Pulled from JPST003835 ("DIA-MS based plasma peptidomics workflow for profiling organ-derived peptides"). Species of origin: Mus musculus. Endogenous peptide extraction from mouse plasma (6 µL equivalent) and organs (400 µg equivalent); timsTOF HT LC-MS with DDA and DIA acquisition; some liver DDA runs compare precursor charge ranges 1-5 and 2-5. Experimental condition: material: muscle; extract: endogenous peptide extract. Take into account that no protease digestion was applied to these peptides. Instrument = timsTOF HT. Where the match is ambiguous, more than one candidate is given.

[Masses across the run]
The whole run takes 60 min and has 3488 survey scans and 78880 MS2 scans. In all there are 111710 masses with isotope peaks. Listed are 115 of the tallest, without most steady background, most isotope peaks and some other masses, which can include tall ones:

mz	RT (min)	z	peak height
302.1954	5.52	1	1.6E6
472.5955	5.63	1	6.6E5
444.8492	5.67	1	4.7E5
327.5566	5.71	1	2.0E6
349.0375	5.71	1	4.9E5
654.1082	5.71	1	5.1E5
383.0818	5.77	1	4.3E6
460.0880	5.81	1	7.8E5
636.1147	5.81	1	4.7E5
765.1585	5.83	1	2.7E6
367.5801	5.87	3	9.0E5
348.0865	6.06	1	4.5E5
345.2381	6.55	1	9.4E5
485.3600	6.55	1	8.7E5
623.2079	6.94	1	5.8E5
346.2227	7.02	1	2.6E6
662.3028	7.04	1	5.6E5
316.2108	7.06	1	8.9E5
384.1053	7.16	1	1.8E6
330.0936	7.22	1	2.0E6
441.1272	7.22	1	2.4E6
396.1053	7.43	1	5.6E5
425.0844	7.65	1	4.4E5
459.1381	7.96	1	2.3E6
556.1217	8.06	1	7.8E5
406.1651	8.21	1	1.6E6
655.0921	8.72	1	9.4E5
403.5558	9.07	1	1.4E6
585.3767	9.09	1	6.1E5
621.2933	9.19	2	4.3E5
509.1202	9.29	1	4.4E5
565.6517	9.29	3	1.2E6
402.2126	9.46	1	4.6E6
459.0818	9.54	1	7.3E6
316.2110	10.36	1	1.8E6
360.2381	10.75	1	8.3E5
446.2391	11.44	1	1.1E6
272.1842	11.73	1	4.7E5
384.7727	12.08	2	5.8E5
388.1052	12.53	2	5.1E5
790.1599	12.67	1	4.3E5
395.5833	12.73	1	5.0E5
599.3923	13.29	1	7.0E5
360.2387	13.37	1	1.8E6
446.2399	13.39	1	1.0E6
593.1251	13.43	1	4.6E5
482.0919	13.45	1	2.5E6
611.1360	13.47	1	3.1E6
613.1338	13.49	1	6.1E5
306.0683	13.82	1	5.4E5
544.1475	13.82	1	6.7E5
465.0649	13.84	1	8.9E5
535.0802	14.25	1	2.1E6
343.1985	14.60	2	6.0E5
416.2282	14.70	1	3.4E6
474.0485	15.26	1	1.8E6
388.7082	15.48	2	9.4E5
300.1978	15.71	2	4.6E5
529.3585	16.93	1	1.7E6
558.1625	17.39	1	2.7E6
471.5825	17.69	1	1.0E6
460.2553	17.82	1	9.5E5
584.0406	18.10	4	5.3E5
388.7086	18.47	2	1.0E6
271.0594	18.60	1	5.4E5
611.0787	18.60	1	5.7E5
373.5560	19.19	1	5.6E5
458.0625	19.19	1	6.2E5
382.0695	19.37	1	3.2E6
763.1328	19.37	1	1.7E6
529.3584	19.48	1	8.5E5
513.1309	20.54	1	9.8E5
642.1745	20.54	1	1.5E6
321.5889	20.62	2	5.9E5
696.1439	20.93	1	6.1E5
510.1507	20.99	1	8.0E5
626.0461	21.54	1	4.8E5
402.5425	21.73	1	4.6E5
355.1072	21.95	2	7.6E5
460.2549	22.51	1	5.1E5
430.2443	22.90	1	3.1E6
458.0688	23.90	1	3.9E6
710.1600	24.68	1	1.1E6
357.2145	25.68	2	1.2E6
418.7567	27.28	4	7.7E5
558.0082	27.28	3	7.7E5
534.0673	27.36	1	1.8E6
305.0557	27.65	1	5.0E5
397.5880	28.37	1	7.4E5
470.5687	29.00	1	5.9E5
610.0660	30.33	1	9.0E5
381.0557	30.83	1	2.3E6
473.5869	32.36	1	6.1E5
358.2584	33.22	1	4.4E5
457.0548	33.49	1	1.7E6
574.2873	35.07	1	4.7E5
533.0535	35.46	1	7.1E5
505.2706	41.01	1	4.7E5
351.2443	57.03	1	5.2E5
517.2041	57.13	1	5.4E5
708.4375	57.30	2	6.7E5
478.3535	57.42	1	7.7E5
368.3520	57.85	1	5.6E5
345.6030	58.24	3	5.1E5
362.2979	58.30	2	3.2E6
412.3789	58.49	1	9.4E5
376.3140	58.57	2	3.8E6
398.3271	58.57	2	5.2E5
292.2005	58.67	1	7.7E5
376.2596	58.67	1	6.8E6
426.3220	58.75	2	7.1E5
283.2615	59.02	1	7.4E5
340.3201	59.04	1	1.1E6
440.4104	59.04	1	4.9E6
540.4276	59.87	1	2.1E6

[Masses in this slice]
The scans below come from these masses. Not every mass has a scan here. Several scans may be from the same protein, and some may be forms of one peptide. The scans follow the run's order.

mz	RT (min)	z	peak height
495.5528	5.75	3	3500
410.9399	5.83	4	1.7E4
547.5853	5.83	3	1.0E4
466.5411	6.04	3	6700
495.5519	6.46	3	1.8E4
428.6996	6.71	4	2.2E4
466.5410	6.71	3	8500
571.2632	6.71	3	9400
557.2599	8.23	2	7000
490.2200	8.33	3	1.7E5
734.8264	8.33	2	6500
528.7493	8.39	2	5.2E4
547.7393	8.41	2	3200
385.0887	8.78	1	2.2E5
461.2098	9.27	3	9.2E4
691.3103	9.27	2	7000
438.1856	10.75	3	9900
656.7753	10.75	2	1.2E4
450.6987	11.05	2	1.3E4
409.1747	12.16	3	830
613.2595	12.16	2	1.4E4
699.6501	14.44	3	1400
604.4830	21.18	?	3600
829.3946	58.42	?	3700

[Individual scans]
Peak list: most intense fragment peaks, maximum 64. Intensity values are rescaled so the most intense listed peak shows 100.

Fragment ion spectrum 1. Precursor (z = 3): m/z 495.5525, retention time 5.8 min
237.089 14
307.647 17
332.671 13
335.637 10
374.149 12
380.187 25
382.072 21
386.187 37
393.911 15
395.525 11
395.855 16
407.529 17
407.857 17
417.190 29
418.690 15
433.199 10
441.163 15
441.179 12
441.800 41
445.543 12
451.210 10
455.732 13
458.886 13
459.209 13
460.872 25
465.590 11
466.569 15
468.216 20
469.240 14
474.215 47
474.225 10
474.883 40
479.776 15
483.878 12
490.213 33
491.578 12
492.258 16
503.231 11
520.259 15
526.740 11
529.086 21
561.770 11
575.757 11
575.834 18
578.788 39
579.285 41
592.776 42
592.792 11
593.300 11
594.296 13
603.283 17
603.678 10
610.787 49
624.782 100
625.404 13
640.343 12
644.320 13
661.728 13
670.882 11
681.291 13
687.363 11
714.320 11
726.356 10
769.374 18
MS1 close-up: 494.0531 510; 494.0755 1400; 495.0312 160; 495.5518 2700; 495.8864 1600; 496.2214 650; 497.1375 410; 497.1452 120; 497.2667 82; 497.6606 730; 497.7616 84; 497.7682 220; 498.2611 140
Annotation:
* 237.089 = y2 +MS
* 374.149 = y3 +H
* 520.259 = b4
* 624.782 = b11++
* 503.231 = b4-NH3
* 441.179 = b8-NH3++
* 681.291 = b12-H2O++
* 492.258 = a4
* 474.215 = prec-CH4SO+++
Hits:
1) RESFSM[Oxidation]GSRGHMS (prob. 75%)

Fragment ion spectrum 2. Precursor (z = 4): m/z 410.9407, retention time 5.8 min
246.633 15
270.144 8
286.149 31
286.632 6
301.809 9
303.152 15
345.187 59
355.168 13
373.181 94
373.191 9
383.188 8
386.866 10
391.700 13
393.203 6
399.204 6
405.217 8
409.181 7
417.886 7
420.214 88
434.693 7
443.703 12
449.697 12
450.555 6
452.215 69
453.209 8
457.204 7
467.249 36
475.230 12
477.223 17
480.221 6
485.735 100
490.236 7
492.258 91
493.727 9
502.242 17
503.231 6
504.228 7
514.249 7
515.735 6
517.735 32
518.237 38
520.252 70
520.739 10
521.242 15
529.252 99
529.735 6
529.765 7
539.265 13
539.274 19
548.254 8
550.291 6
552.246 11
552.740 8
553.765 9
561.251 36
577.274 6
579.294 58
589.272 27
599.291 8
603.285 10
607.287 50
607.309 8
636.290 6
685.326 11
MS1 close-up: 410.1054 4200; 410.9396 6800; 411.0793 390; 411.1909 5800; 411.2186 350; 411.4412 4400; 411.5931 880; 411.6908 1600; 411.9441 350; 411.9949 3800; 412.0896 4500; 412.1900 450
Annotation:
* 409.181 = y3 +M[Oxidation]SR
* 452.215 = y8++
* 301.809 = y8+++
* 517.735 = y9++ +M
* 561.251 = y10++ +S
* 286.149 = b2 +RE
* 373.181 = b3 +S
* 520.252 = b4 +F
* 607.287 = b5 +S
* 548.254 = b10++
* 539.265 = y5-CH4SO
* 420.214 = y8-CH4SO++
* 443.703 = y8-NH3++
* 485.735 = y9-CH4SO++
* 529.252 = y10-CH4SO++
* 552.246 = y10-H2O++
* 552.740 = y10-NH3++
* 355.168 = b3-H2O
* 502.242 = b4-H2O
* 503.231 = b4-NH3
* 589.272 = b5-H2O
* 345.187 = a3
* 492.258 = a4
* 518.237 = y9++ isotope
Hits:
1) RESFSMGSRGHM[Oxidation]SR (prob. 99%)

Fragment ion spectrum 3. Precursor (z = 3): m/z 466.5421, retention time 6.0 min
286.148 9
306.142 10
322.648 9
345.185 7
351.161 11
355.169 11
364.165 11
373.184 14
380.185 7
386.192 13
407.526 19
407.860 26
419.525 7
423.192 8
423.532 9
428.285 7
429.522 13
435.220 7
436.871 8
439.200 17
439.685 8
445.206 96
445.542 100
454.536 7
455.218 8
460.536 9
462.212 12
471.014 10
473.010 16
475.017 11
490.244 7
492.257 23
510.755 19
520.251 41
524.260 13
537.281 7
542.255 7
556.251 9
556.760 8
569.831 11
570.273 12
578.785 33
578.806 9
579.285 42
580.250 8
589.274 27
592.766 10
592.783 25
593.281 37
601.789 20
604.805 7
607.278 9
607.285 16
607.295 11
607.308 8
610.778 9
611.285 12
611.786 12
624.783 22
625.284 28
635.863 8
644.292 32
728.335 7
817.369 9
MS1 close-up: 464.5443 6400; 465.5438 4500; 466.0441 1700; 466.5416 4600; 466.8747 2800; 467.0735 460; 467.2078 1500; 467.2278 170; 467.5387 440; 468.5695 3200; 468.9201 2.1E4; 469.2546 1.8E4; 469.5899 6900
Compared with scan 2, the neutral mass is about 243.13 Da lighter. Shared peaks include that scan's b2, b3, b4 and b5. Moved by the same mass, divided by the ion's charge: that scan's y10++ to 439.685 (y8++ here).
Annotation:
* 644.292 = y6
* 322.648 = y6++
* 439.685 = y8++ +SM[Oxidation]
* 286.148 = b2 +RE
* 373.184 = b3 +S
* 520.251 = b4 +F
* 607.285 = b5 +S
* 556.251 = b10++
* 624.783 = b11++ +H
* 355.169 = b3-H2O
* 589.274 = b5-H2O
* 345.185 = a3
* 492.257 = a4
* 579.285 = a5
* 445.206 = prec-CH4SO+++
* 460.536 = prec-H2O+++
* 445.542 = prec-CH4SO+++ isotope
* 625.284 = b11++ isotope
Hits:
1) RESFSM[Oxidation]GSRGHM (prob. 99%)

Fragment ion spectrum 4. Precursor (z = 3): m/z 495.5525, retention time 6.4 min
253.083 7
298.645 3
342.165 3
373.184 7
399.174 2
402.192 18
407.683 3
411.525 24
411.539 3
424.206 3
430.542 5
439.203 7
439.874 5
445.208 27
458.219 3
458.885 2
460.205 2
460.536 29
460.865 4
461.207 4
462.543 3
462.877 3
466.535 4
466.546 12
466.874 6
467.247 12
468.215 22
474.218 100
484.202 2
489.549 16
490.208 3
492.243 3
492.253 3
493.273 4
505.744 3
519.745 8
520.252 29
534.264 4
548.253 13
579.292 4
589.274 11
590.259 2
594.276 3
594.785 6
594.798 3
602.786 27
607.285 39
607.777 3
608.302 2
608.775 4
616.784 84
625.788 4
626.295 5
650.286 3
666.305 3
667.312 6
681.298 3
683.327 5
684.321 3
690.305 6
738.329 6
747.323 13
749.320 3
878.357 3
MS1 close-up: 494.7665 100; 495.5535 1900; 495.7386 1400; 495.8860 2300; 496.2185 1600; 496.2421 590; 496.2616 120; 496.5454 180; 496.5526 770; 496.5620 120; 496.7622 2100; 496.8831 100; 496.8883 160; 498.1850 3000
Against scan 3, this peptide measures about 87.03 Da heavier. Shared peaks include that scan's b3, b4 and b5.
Annotation:
* 253.083 = y2 +M[Oxidation]S
* 690.305 = y6
* 747.323 = y7 +G
* 878.357 = y8 +M
* 373.184 = b3 +RES
* 520.252 = b4 +F
* 607.285 = b5 +S
* 738.329 = b6 +M
* 519.745 = b9++ +GSR
* 548.253 = b10++ +G
* 616.784 = b11++ +H
* 683.327 = y7-CH4SO
* 589.274 = b5-H2O
* 590.259 = b5-NH3
* 607.777 = b11-H2O++
* 681.298 = b12-H2O++
* 579.292 = a5
* 474.218 = prec-CH4SO+++
* 489.549 = prec-H2O+++
Hits:
1) RESFSMGSRGHM[Oxidation]S (prob. 99%)

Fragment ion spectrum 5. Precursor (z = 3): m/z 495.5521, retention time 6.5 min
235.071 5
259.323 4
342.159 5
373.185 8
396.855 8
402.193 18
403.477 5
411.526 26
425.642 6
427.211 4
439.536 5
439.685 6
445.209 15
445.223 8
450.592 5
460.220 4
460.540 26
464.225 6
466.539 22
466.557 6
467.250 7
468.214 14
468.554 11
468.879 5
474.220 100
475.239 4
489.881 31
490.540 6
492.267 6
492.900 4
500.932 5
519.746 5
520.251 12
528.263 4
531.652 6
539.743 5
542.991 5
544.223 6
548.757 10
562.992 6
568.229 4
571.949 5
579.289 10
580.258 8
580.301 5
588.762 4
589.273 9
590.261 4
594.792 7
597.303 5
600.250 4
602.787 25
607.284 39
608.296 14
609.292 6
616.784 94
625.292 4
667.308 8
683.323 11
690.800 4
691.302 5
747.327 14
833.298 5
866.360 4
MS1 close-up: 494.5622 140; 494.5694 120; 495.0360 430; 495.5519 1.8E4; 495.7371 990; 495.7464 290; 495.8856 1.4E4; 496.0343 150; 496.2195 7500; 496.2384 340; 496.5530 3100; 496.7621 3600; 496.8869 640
Same precursor as scan 4 and at about the same time. The peaks in common include scan 4's b3, b4, b5, b9++, b11++ and y7.
Annotation:
* 747.327 = y7
* 439.685 = y8++ +M
* 600.250 = y11++ +SFS
* 373.185 = b3 +RES
* 520.251 = b4 +F
* 607.284 = b5 +S
* 519.746 = b9++
* 616.784 = b11++ +GH
* 235.071 = y2-H2O
* 683.323 = y7-CH4SO
* 589.273 = b5-H2O
* 590.261 = b5-NH3
* 539.743 = b10-NH3++
* 579.289 = a5
* 474.220 = prec-CH4SO+++
* 489.881 = prec-NH3+++
Hits:
1) RESFSMGSRGHM[Oxidation]S (prob. 99%)

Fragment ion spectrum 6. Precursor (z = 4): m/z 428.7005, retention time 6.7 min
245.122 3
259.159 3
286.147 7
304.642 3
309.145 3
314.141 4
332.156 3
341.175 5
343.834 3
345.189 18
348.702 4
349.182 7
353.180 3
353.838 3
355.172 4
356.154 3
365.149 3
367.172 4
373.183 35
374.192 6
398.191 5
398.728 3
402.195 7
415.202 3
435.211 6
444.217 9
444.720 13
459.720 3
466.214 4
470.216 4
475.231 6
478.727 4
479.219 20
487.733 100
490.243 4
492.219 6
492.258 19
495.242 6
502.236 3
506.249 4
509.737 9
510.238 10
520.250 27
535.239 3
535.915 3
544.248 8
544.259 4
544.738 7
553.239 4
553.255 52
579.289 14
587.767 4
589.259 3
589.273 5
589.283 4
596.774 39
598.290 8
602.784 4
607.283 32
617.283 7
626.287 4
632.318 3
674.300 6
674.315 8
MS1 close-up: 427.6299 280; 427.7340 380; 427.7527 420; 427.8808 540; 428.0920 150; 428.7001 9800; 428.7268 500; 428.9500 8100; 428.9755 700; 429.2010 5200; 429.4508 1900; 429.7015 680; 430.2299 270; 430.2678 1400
Compared with scan 2, the neutral mass is about 71.04 Da heavier. Recurring here: scan 2's b2, b3, b4 and b5. Shifted by that mass, divided by the ion's charge: that scan's y8++ to 487.733 (y9++ here), y9++ to 553.255 (y10++ here), y10++ to 596.774 (y11++ here).
Annotation:
* 349.182 = y3 +SRS
* 617.283 = y5 +HM
* 309.145 = y5++
* 674.300 = y6 +G
* 487.733 = y9++ +GSR
* 553.255 = y10++ +M
* 596.774 = y11++ +S
* 286.147 = b2 +RE
* 373.183 = b3 +S
* 520.250 = b4 +F
* 607.283 = b5 +S
* 245.122 = y2-NH3
* 332.156 = y3-NH3
* 478.727 = y9-H2O++
* 479.219 = y9-NH3++
* 544.248 = y10-H2O++
* 544.738 = y10-NH3++
* 587.767 = y11-H2O++
* 355.172 = b3-H2O
* 356.154 = b3-NH3
* 502.236 = b4-H2O
* 589.273 = b5-H2O
* 345.189 = a3
* 492.258 = a4
* 579.289 = a5
Hits:
1) RESFSMGSRGHMSRS (prob. 99%)

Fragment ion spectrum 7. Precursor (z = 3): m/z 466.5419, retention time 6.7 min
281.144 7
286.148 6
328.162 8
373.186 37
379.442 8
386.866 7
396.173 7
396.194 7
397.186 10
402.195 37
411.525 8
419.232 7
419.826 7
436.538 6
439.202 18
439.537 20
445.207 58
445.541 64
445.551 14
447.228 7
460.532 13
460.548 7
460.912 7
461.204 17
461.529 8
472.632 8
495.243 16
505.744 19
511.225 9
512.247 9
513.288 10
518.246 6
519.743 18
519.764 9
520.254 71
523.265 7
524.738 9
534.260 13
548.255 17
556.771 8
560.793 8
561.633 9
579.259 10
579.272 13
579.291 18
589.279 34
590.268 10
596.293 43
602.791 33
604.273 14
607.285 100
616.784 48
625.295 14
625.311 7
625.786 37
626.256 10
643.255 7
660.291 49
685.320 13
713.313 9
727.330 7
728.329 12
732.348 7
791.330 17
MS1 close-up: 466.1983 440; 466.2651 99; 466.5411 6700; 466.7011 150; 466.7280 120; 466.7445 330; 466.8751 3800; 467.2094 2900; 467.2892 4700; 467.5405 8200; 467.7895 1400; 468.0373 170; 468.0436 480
Same precursor as scan 3. A modification may sit on another residue here, which would move the fragments between the two sites. The peaks in common include that scan's b2, b3, b4 and b5.
Annotation:
* 660.291 = y6
* 791.330 = y7 +M
* 396.173 = y7++
* 286.148 = b2 +RE
* 373.186 = b3 +S
* 520.254 = b4 +F
* 607.285 = b5 +S
* 519.743 = b9++
* 548.255 = b10++ +G
* 616.784 = b11++ +H
* 596.293 = y6-CH4SO
* 643.255 = y6-NH3
* 727.330 = y7-CH4SO
* 589.279 = b5-H2O
* 511.225 = b9-NH3++
* 579.291 = a5
* 445.207 = prec-CH4SO+++
* 460.532 = prec-H2O+++
* 445.541 = prec-CH4SO+++ isotope
Hits:
1) RESFSMGSRGHM[Oxidation] (prob. 99%)

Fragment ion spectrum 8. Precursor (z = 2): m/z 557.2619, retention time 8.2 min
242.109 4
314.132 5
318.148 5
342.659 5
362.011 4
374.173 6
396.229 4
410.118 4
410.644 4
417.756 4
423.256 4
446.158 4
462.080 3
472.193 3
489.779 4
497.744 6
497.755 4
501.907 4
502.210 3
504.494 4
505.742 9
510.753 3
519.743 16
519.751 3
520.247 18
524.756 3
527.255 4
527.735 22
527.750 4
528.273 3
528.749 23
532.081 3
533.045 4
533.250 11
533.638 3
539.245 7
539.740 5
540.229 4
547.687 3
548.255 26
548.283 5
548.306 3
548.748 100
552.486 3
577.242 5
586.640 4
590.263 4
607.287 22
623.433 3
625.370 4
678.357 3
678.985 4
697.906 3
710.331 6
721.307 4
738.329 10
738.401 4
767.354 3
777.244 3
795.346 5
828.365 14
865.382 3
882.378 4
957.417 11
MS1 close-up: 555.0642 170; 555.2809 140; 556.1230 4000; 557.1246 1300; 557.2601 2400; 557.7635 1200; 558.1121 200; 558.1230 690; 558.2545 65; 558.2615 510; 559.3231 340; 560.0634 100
Compared with scan 7, the neutral mass is about 284.09 Da lighter. The peaks in common include that scan's b4, b5 and b9++.
Annotation:
* 828.365 = y8
* 957.417 = y9 +E
* 520.247 = b4
* 607.287 = b5 +S
* 738.329 = b6 +M
* 795.346 = b7 +G
* 882.378 = b8 +S
* 519.743 = b9++ +R
* 577.242 = y6-NH3
* 590.263 = b5-NH3
* 721.307 = b6-NH3
* 710.331 = a6
* 767.354 = a7
* 548.255 = prec-H2O++
* 548.748 = prec-NH3++
Hits:
1) RESFSMGSRG (prob. 99%)

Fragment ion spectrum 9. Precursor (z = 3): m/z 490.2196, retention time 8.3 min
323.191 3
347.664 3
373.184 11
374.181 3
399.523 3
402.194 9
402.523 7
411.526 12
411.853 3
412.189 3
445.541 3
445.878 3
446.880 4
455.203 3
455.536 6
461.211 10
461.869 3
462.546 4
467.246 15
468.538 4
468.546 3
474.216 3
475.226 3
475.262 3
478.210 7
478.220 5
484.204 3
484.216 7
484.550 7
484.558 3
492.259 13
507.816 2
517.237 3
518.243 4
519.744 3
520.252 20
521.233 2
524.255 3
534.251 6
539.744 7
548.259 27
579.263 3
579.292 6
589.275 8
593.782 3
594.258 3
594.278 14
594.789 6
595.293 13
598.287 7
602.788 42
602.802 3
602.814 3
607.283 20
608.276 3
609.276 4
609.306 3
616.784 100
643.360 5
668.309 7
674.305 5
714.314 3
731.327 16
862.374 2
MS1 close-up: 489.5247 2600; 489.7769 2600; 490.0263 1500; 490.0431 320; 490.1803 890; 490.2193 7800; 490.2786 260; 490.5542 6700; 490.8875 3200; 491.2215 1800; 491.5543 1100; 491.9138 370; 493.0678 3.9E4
Relative to scan 5, this peptide measures about 16.00 Da lighter. Recurring here: that scan's b3, b4, b5, b9++ and b11++. Shifted by that mass: that scan's y7 to 731.327.
Annotation:
* 674.305 = y6
* 731.327 = y7 +G
* 862.374 = y8 +M
* 373.184 = b3 +RES
* 520.252 = b4 +F
* 607.283 = b5 +S
* 519.744 = b9++
* 548.259 = b10++ +G
* 616.784 = b11++ +H
* 589.275 = b5-H2O
* 539.744 = b10-NH3++
* 608.276 = b11-NH3++
* 492.259 = a4
* 579.292 = a5
* 484.216 = prec-H2O+++
* 484.550 = prec-NH3+++
Hits:
1) RESFSMGSRGHMS (prob. 99%)

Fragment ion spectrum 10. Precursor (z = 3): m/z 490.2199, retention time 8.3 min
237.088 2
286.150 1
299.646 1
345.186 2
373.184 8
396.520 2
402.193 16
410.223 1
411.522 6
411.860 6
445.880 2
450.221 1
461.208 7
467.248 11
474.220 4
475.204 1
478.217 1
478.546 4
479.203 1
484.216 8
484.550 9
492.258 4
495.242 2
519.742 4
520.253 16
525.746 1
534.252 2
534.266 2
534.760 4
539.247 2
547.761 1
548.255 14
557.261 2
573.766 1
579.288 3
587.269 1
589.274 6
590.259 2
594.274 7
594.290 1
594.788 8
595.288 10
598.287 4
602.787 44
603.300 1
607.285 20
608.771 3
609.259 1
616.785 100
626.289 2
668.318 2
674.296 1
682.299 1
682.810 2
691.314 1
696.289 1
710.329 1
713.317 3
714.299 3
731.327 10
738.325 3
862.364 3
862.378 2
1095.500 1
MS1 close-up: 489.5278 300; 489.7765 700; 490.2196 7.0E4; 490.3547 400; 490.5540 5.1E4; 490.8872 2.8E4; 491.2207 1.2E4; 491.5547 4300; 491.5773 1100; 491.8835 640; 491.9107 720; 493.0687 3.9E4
The same precursor as scan 9 and at about the same time. The peaks in common include scan 9's b4, b5, b9++, b10++, b11++, y6, y7 and y8.
Annotation:
* 237.088 = y2 +MS
* 587.269 = y5 +RGH
* 674.296 = y6 +S
* 731.327 = y7 +G
* 862.364 = y8 +M
* 475.204 = y9++ +S
* 286.150 = b2 +RE
* 373.184 = b3 +S
* 520.253 = b4 +F
* 607.285 = b5 +S
* 738.325 = b6 +M
* 519.742 = b9++ +GSR
* 1095.500 = b10 +G
* 548.255 = b10++
* 616.785 = b11++ +H
* 682.299 = b12++ +M
* 713.317 = y7-H2O
* 714.299 = y7-NH3
* 589.274 = b5-H2O
* 590.259 = b5-NH3
* 539.247 = b10-H2O++
* 345.186 = a3
* 492.258 = a4
* 579.288 = a5
* 710.329 = a6
* 484.216 = prec-H2O+++
* 484.550 = prec-NH3+++
Hits:
1) RESFSMGSRGHMS (prob. 99%)

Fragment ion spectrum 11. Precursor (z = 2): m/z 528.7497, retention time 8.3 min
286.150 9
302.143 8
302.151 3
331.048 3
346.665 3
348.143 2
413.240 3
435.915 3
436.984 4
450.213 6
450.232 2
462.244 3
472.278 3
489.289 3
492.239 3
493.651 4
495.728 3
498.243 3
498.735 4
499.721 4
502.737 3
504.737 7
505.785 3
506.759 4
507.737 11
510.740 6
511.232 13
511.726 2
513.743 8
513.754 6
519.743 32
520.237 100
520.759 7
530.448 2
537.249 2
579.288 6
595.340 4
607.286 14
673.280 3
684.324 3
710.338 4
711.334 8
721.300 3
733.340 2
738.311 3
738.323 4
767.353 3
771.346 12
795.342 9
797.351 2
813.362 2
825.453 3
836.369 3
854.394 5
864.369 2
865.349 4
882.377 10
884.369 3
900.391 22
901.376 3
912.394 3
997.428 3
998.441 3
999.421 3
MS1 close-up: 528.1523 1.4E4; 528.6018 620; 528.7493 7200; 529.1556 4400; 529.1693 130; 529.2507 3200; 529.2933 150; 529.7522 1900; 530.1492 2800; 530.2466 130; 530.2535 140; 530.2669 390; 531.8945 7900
Compared with scan 8, this peptide measures about 57.02 Da lighter. Recurring here: scan 8's b5, b6, b7 and b8. Moved by the same mass: scan 8's y8 to 771.346 (y7 here), y9 to 900.391 (y8 here).
Annotation:
* 450.213 = y4
* 537.249 = y5 +S
* 684.324 = y6 +F
* 771.346 = y7 +S
* 900.391 = y8 +E
* 286.150 = b2 +RE
* 607.286 = b5 +SFS
* 738.323 = b6 +M
* 795.342 = b7 +G
* 882.377 = b8 +S
* 302.143 = y3-NH3
* 721.300 = b6-NH3
* 864.369 = b8-H2O
* 865.349 = b8-NH3
* 579.288 = a5
* 767.353 = a7
* 519.743 = prec-H2O++
* 520.237 = prec-NH3++
Hits:
1) RESFSMGSR (prob. 99%)

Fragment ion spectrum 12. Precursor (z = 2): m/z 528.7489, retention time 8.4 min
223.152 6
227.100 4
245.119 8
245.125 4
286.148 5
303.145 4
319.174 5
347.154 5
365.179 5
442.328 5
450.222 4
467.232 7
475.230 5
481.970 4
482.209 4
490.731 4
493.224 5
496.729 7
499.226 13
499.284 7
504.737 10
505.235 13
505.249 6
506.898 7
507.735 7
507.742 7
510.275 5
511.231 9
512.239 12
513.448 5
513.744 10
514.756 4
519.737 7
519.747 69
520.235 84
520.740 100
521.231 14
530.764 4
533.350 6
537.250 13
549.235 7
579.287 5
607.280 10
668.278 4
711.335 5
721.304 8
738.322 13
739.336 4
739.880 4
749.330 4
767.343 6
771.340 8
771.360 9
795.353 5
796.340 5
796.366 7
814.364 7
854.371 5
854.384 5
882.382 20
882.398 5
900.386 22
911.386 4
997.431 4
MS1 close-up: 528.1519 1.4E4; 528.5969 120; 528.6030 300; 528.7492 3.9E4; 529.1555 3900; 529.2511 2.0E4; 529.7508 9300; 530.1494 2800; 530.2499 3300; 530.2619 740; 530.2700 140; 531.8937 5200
The same precursor as scan 11 and at about the same time. The peaks in common include that scan's b5, b6, b7, b8, y4, y5, y7 and y8.
Annotation:
* 319.174 = y3 +GSR
* 450.222 = y4 +M
* 537.250 = y5 +S
* 771.340 = y7 +SF
* 900.386 = y8 +E
* 286.148 = b2 +RE
* 607.280 = b5 +SFS
* 738.322 = b6 +M
* 795.353 = b7 +G
* 882.382 = b8 +S
* 245.125 = y2-NH3
* 721.304 = b6-NH3
* 579.287 = a5
* 854.384 = a8
* 519.747 = prec-H2O++
* 520.235 = prec-NH3++
* 520.740 = prec-NH3++ isotope
Hits:
1) RESFSMGSR (prob. 99%)

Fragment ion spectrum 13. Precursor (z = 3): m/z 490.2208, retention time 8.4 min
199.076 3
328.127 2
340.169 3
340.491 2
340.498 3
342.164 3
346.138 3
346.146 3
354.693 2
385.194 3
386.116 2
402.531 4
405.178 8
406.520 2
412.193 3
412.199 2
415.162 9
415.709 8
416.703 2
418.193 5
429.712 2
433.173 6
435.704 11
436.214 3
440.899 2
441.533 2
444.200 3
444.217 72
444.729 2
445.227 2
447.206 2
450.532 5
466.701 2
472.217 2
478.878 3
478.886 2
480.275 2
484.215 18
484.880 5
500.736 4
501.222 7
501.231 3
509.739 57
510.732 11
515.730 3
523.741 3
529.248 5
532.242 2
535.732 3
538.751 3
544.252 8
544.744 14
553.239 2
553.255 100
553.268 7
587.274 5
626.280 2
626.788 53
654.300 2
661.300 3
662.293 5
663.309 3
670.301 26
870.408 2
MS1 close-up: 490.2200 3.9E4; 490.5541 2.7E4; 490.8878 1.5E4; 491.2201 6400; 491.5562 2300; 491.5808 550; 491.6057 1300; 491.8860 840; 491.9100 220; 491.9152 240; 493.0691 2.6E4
Annotation:
* 587.274 = y5
* 415.709 = y7++ +SR
* 444.217 = y8++ +G
* 509.739 = y9++ +M
* 553.255 = y10++ +S
* 626.788 = y11++ +F
* 418.193 = y11+++
* 670.301 = y12++ +S
* 447.206 = y12+++
* 870.408 = y8-NH3
* 435.704 = y8-NH3++
* 500.736 = y9-H2O++
* 501.222 = y9-NH3++
* 544.252 = y10-H2O++
* 544.744 = y10-NH3++
* 661.300 = y12-H2O++
* 346.138 = b3-H2O
* 433.173 = b4-H2O
* 484.215 = prec-H2O+++
Hits:
1) ESFSMGSRGHMSR (prob. 99%)

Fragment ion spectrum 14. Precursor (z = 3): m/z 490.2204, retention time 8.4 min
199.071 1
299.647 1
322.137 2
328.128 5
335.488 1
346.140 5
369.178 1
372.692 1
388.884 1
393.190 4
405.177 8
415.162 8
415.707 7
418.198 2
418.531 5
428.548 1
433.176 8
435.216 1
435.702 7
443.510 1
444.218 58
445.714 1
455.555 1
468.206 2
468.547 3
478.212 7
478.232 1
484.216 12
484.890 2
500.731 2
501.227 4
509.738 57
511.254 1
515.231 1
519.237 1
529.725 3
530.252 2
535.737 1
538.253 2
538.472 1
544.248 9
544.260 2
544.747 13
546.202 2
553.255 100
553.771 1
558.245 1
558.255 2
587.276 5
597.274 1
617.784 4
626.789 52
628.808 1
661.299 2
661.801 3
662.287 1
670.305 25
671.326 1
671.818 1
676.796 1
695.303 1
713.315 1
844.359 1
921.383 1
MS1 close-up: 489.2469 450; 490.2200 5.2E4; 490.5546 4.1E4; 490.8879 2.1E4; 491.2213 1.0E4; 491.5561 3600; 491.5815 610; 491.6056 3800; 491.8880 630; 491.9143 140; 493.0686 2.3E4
Same precursor as scan 13 and at about the same time. The peaks in common include scan 13's y5, y7++, y8++, y9++, y10++, y11++, y11+++ and y12++.
Annotation:
* 393.190 = y3 +MSR
* 530.252 = y4 +H
* 587.276 = y5 +G
* 415.707 = y7++ +SR
* 444.218 = y8++ +G
* 509.738 = y9++ +M
* 553.255 = y10++ +S
* 626.789 = y11++ +F
* 418.198 = y11+++
* 670.305 = y12++ +S
* 435.216 = y8-H2O++
* 435.702 = y8-NH3++
* 500.731 = y9-H2O++
* 501.227 = y9-NH3++
* 544.248 = y10-H2O++
* 544.747 = y10-NH3++
* 617.784 = y11-H2O++
* 661.299 = y12-H2O++
* 199.071 = b2-H2O
* 346.140 = b3-H2O
* 433.176 = b4-H2O
* 921.383 = b9-H2O
* 529.725 = b10-H2O++
* 484.216 = prec-H2O+++
* 661.801 = y12-H2O++ isotope
Hits:
1) ESFSMGSRGHMSR (prob. 99%)

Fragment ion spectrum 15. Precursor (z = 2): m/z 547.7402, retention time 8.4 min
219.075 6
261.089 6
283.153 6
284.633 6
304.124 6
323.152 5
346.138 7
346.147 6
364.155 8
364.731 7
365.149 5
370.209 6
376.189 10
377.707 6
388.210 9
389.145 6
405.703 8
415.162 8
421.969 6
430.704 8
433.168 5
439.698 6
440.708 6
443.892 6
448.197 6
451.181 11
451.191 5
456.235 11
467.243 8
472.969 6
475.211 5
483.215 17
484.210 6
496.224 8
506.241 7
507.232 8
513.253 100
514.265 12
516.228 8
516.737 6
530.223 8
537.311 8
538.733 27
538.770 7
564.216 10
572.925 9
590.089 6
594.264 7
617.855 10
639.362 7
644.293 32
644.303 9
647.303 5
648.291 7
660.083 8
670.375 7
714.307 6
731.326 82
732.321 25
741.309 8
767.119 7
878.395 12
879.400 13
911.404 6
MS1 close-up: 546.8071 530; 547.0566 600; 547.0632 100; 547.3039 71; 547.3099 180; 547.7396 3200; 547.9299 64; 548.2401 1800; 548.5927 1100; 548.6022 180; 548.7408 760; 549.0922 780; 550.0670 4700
Annotation:
* 456.235 = y4
* 513.253 = y5 +G
* 644.293 = y6 +M
* 731.326 = y7 +S
* 878.395 = y8 +F
* 439.698 = y8++
* 483.215 = y9++ +S
* 364.155 = b3 +ESF
* 451.181 = b4 +S
* 496.224 = y5-NH3
* 714.307 = y7-NH3
* 430.704 = y8-H2O++
* 346.138 = b3-H2O
* 433.168 = b4-H2O
* 564.216 = b5-H2O
* 538.733 = prec-H2O++
* 879.400 = y8 isotope
Hits:
1) ESFSMGSRGH (prob. 99%)

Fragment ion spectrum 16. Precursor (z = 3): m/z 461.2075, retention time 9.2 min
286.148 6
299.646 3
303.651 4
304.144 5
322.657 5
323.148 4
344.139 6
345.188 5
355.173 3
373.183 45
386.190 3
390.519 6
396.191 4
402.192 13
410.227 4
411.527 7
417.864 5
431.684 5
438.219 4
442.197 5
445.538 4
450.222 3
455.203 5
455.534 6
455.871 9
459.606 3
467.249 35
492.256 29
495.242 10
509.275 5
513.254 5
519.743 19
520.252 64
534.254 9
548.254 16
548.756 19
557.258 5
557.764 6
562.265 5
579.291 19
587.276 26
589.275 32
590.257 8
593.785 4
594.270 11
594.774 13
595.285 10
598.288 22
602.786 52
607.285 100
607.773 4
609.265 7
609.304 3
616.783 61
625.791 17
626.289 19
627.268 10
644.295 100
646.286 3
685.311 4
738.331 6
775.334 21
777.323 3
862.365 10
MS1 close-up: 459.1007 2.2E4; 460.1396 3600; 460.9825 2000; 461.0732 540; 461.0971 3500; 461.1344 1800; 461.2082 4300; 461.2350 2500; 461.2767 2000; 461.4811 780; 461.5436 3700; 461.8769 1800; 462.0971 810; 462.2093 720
Relative to scan 7, this peptide measures about 16.00 Da lighter. Shared peaks include that scan's b2, b3, b4, b5, b9++, b10++ and b11++. Shifted by that mass: that scan's y6 to 644.295, y7 to 775.334.
Annotation:
* 344.139 = y3 +GHM
* 587.276 = y5 +SR
* 644.295 = y6 +G
* 775.334 = y7 +M
* 862.365 = y8 +S
* 431.684 = y8++
* 286.148 = b2 +RE
* 373.183 = b3 +S
* 520.252 = b4 +F
* 607.285 = b5 +S
* 304.144 = b5++
* 738.331 = b6 +M
* 519.743 = b9++ +GSR
* 548.254 = b10++ +G
* 616.783 = b11++ +H
* 626.289 = y6-H2O
* 627.268 = y6-NH3
* 355.173 = b3-H2O
* 589.275 = b5-H2O
* 590.257 = b5-NH3
* 607.773 = b11-H2O++
* 345.188 = a3
* 492.256 = a4
* 579.291 = a5
* 455.203 = prec-H2O+++
* 455.534 = prec-NH3+++
* 438.219 = internal SRGH
* 455.871 = prec-NH3+++ isotope
* 548.756 = b10++ isotope
Hits:
1) RESFSMGSRGHM (prob. 99%)

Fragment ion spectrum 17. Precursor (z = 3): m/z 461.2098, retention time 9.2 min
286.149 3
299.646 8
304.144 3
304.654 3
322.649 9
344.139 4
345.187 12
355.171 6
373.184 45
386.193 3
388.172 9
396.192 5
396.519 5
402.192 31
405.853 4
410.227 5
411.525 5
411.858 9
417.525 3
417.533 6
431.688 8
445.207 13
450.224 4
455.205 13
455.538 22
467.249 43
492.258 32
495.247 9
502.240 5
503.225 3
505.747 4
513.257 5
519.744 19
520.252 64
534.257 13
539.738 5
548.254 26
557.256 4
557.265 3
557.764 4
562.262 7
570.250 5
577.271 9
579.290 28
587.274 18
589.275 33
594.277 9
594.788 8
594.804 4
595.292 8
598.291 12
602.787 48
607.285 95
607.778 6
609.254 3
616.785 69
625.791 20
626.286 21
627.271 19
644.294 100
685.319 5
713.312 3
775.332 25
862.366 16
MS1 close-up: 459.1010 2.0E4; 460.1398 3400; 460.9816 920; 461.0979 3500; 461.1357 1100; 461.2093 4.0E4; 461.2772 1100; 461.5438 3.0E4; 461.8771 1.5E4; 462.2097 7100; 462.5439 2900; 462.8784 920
Same precursor as scan 16 and at about the same time. Shared peaks include that scan's b10++, b11++, y3, y5, y6, y7, y8 and y8++.
Annotation:
* 344.139 = y3 +GHM
* 587.274 = y5 +SR
* 644.294 = y6 +G
* 322.649 = y6++
* 775.332 = y7 +M
* 388.172 = y7++
* 862.366 = y8 +S
* 431.688 = y8++
* 286.149 = b2 +RE
* 373.184 = b3 +S
* 520.252 = b4 +F
* 607.285 = b5 +S
* 304.144 = b5++
* 519.744 = b9++
* 548.254 = b10++ +G
* 616.785 = b11++ +H
* 570.250 = y5-NH3
* 626.286 = y6-H2O
* 627.271 = y6-NH3
* 355.171 = b3-H2O
* 502.240 = b4-H2O
* 503.225 = b4-NH3
* 589.275 = b5-H2O
* 539.738 = b10-NH3++
* 607.778 = b11-H2O++
* 345.187 = a3
* 492.258 = a4
* 579.290 = a5
* 455.205 = prec-H2O+++
* 455.538 = prec-NH3+++
Hits:
1) RESFSMGSRGHM (prob. 99%)

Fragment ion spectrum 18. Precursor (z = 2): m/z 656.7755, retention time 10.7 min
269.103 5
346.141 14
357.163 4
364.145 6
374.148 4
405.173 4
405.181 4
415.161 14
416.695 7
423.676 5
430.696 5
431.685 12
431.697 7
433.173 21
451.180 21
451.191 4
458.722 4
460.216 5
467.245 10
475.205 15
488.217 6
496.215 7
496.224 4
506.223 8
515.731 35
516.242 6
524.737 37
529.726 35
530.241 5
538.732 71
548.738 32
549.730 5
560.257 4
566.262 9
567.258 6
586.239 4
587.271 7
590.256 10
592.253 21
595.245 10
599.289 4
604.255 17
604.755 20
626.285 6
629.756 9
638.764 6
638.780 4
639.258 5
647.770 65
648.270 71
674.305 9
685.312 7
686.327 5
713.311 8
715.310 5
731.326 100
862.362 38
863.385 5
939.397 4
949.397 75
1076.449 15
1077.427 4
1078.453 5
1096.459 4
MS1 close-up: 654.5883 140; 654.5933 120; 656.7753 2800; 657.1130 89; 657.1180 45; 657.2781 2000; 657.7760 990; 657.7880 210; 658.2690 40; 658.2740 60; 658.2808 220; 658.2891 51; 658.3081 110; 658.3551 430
Against scan 9, the neutral mass is about 156.10 Da lighter. Recurring here: that scan's y6, y7 and y8. Shifted by that mass, divided by the ion's charge: scan 9's b4 to 364.145 (b3 here), b5 to 451.180 (b4 here), b11++ to 538.732 (b10++ here).
Annotation:
* 374.148 = y3 +HMS
* 587.271 = y5 +RG
* 674.305 = y6 +S
* 731.326 = y7 +G
* 862.362 = y8 +M
* 431.685 = y8++
* 949.397 = y9 +S
* 475.205 = y9++
* 1096.459 = y10 +F
* 548.738 = y10++
* 592.253 = y11++ +S
* 364.145 = b3 +ESF
* 451.180 = b4 +S
* 939.397 = b9
* 1076.449 = b10 +H
* 538.732 = b10++
* 604.255 = b11++ +M
* 713.311 = y7-H2O
* 357.163 = y7-H2O++
* 1078.453 = y10-H2O
* 346.141 = b3-H2O
* 433.173 = b4-H2O
* 529.726 = b10-H2O++
* 595.245 = b11-H2O++
* 647.770 = prec-H2O++
* 648.270 = prec-NH3++
* 604.755 = b11++ isotope
Hits:
1) ESFSMGSRGHMS (prob. 99%)

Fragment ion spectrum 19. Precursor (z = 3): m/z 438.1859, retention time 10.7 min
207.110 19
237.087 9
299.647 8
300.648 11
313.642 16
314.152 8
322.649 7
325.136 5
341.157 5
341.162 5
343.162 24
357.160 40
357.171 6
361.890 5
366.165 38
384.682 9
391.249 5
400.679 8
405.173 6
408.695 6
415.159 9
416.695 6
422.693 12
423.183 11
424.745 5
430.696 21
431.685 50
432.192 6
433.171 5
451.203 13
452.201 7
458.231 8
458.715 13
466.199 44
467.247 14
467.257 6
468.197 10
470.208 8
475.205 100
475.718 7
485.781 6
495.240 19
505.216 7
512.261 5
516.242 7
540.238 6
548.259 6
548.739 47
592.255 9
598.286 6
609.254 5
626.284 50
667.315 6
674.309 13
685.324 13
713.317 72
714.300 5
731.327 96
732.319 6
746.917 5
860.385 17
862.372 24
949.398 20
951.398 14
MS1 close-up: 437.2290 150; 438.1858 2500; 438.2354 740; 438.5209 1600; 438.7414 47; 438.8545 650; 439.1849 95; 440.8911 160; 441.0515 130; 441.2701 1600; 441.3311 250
The same neutral mass as scan 18, at another charge and at about the same time. The peaks in common include scan 18's y6, y7, y8, y8++, y9, y9++, y10++ and y11++.
Annotation:
* 237.087 = y2 +MS
* 674.309 = y6
* 731.327 = y7 +G
* 366.165 = y7++
* 862.372 = y8 +M
* 431.685 = y8++
* 949.398 = y9 +S
* 475.205 = y9++
* 548.739 = y10++ +F
* 592.255 = y11++ +S
* 470.208 = b9++
* 713.317 = y7-H2O
* 714.300 = y7-NH3
* 357.160 = y7-H2O++
* 466.199 = y9-H2O++
* 433.171 = b4-H2O
Hits:
1) ESFSMGSRGHMS (prob. 99%)

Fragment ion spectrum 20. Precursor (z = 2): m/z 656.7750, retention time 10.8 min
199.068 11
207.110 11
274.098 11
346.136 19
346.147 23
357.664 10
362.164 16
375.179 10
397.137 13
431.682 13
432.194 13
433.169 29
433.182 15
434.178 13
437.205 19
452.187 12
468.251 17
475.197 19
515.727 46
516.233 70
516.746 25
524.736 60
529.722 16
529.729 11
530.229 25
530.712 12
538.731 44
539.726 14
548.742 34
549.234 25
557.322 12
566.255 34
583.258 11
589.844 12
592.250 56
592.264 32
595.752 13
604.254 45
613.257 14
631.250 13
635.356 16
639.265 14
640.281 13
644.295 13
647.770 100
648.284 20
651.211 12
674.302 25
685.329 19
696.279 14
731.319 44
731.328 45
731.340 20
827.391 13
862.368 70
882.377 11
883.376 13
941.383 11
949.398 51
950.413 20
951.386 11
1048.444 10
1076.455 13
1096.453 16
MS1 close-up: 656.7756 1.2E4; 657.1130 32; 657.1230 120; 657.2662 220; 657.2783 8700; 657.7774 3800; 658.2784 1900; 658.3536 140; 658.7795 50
Same neutral mass as scan 19, at another charge and at about the same time. Recurring here: that scan's y6, y7, y8, y8++, y9, y9++, y10++ and y11++.
Annotation:
* 674.302 = y6
* 731.328 = y7 +G
* 862.368 = y8 +M
* 431.682 = y8++
* 949.398 = y9 +S
* 475.197 = y9++
* 1096.453 = y10 +F
* 548.742 = y10++
* 592.250 = y11++ +S
* 882.377 = b8
* 1076.455 = b10 +GH
* 538.731 = b10++
* 604.254 = b11++ +M
* 539.726 = y10-H2O++
* 583.258 = y11-H2O++
* 199.068 = b2-H2O
* 346.136 = b3-H2O
* 433.169 = b4-H2O
* 433.182 = b8-NH3++
* 529.729 = b10-H2O++
* 530.229 = b10-NH3++
* 647.770 = prec-H2O++
* 883.376 = b8 isotope
Hits:
1) ESFSMGSRGHMS (prob. 99%)

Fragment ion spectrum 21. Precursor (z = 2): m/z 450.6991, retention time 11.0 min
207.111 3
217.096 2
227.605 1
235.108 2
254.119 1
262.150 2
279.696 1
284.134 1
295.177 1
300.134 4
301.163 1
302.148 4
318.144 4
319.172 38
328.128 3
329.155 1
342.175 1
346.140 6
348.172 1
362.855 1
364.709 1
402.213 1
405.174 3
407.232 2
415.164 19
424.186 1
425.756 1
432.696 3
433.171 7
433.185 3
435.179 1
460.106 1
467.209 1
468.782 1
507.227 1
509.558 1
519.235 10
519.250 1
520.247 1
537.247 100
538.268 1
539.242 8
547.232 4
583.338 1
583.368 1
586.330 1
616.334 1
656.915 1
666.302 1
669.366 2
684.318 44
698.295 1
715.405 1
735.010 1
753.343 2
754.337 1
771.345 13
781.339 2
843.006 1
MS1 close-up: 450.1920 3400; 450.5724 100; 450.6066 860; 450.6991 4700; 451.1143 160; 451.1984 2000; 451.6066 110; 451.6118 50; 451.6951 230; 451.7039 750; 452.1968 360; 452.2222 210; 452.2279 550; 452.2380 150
Against scan 12, this peptide measures about 156.10 Da lighter. Recurring here: that scan's y3, y5 and y7.
Annotation:
* 262.150 = y2 +SR
* 319.172 = y3 +G
* 537.247 = y5 +SM
* 684.318 = y6 +F
* 771.345 = y7 +S
* 301.163 = y3-H2O
* 302.148 = y3-NH3
* 433.185 = y4-NH3
* 217.096 = y4-NH3++
* 519.235 = y5-H2O
* 666.302 = y6-H2O
* 753.343 = y7-H2O
* 346.140 = b3-H2O
* 433.171 = b4-H2O
* 207.111 = internal SF-CO
* 235.108 = internal SF
Hits:
1) ESFSMGSR (prob. 99%)

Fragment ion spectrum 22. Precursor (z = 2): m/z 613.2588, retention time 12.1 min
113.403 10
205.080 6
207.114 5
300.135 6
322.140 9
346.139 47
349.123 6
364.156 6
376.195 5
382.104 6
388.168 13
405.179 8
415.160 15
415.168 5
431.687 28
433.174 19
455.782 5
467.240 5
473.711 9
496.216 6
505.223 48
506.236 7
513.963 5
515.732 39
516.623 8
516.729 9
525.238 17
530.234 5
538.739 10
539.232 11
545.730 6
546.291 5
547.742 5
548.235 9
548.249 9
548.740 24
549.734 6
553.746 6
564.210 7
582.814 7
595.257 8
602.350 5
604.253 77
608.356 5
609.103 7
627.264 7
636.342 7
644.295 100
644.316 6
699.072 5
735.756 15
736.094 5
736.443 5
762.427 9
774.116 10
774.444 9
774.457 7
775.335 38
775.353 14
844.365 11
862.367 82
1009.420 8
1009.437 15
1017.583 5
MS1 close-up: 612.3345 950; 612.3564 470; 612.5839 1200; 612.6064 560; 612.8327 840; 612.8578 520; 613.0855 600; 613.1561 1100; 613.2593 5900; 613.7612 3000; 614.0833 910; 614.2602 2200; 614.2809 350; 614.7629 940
Against scan 20, the neutral mass is about 87.03 Da lighter. Recurring here: that scan's b10++. Moved by the same mass, divided by the ion's charge: that scan's y7 to 644.295 (y6 here), y8 to 775.335 (y7 here), y8++ to 388.168 (y7++ here), y9 to 862.367 (y8 here), y9++ to 431.687 (y8++ here).
Annotation:
* 644.295 = y6
* 775.335 = y7 +M
* 388.168 = y7++
* 862.367 = y8 +S
* 431.687 = y8++
* 1009.437 = y9 +F
* 505.223 = y9++
* 548.740 = y10++ +S
* 364.156 = b3 +ESF
* 538.739 = b10++
* 627.264 = y6-NH3
* 844.365 = y8-H2O
* 496.216 = y9-H2O++
* 346.139 = b3-H2O
* 433.174 = b4-H2O
* 564.210 = b5-H2O
* 604.253 = prec-H2O++
* 322.140 = internal SFS
Hits:
1) ESFSMGSRGHM (prob. 99%)

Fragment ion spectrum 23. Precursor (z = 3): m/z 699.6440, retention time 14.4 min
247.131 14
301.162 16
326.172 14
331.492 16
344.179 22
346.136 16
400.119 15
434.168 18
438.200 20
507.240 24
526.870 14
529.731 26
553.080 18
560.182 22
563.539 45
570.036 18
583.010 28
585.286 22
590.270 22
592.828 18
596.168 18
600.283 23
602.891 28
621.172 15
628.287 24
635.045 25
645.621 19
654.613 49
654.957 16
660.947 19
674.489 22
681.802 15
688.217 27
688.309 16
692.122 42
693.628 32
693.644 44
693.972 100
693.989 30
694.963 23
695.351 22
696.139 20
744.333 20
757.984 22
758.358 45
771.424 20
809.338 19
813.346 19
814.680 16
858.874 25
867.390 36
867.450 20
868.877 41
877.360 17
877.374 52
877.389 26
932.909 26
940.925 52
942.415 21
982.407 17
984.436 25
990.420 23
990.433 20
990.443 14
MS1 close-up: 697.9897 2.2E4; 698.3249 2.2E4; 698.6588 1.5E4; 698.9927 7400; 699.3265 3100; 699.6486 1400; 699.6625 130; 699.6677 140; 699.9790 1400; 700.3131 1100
Compared with scan 13, this peptide measures about 628.27 Da heavier. Moved by the same mass, divided by the ion's charge: that scan's y8++ to 758.358 (y14++ here), y10++ to 867.390 (y16++ here), y11++ to 940.925 (y17++ here), y12++ to 984.436 (y18++ here).
Annotation:
* 247.131 = y2 +EV
* 344.179 = y3 +P
* 758.358 = y14++
* 867.390 = y16++ +SM
* 940.925 = y17++ +F
* 984.436 = y18++ +S
* 877.374 = b16++
* 990.420 = b18++ +PE
* 326.172 = y3-H2O
* 858.874 = y16-NH3++
* 346.136 = b3-H2O
* 529.731 = b10-H2O++
* 693.644 = prec-H2O+++
* 693.972 = prec-NH3+++
* 301.162 = internal GSR
Hits:
1) ESFSMGSRGHMSRSSEPEV (prob. 90%)

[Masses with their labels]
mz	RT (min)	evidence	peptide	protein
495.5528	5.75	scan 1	RESFSM[Oxidation]GSRGHMS (uncertain)	Svs4, if the peptide is right
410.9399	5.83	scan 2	RESFSMGSRGHM[Oxidation]SR	Svs4
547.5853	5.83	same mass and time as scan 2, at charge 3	RESFSMGSRGHM[Oxidation]SR	Svs4
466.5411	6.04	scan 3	RESFSM[Oxidation]GSRGHM	Svs4
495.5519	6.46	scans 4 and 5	RESFSMGSRGHM[Oxidation]S	Svs4
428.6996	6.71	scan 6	RESFSMGSRGHMSRS	Svs4
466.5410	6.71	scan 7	RESFSMGSRGHM[Oxidation]	Svs4
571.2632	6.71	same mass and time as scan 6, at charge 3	RESFSMGSRGHMSRS	Svs4
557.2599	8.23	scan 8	RESFSMGSRG	Svs4
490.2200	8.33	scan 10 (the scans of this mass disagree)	RESFSMGSRGHMS	Svs4
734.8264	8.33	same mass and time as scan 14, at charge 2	ESFSMGSRGHMSR	Svs4
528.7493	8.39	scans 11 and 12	RESFSMGSR	Svs4
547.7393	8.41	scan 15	ESFSMGSRGH	Svs4
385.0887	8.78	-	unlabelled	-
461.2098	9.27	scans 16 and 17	RESFSMGSRGHM	Svs4
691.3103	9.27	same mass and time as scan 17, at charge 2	RESFSMGSRGHM	Svs4
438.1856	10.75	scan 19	ESFSMGSRGHMS	Svs4
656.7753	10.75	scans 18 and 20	ESFSMGSRGHMS	Svs4
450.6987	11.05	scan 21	ESFSMGSR	Svs4
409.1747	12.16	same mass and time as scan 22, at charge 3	ESFSMGSRGHM	Svs4
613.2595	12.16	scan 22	ESFSMGSRGHM	Svs4
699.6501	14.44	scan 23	ESFSMGSRGHMSRSSEPEV	Svs4
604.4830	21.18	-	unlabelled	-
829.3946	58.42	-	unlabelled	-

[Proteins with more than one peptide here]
- Scans 2, 3, 4, 5, 6, 7, 8, 9, 10, 11, 12, 13, 14, 15, 16, 17, 18, 19, 20, 21, 22 and 23: 12 peptides of Seminal vesicle secretory protein 4 (Svs4, P18419). These scans cover residues 36-55 of its 113 residues. Scan 1 may belong here too.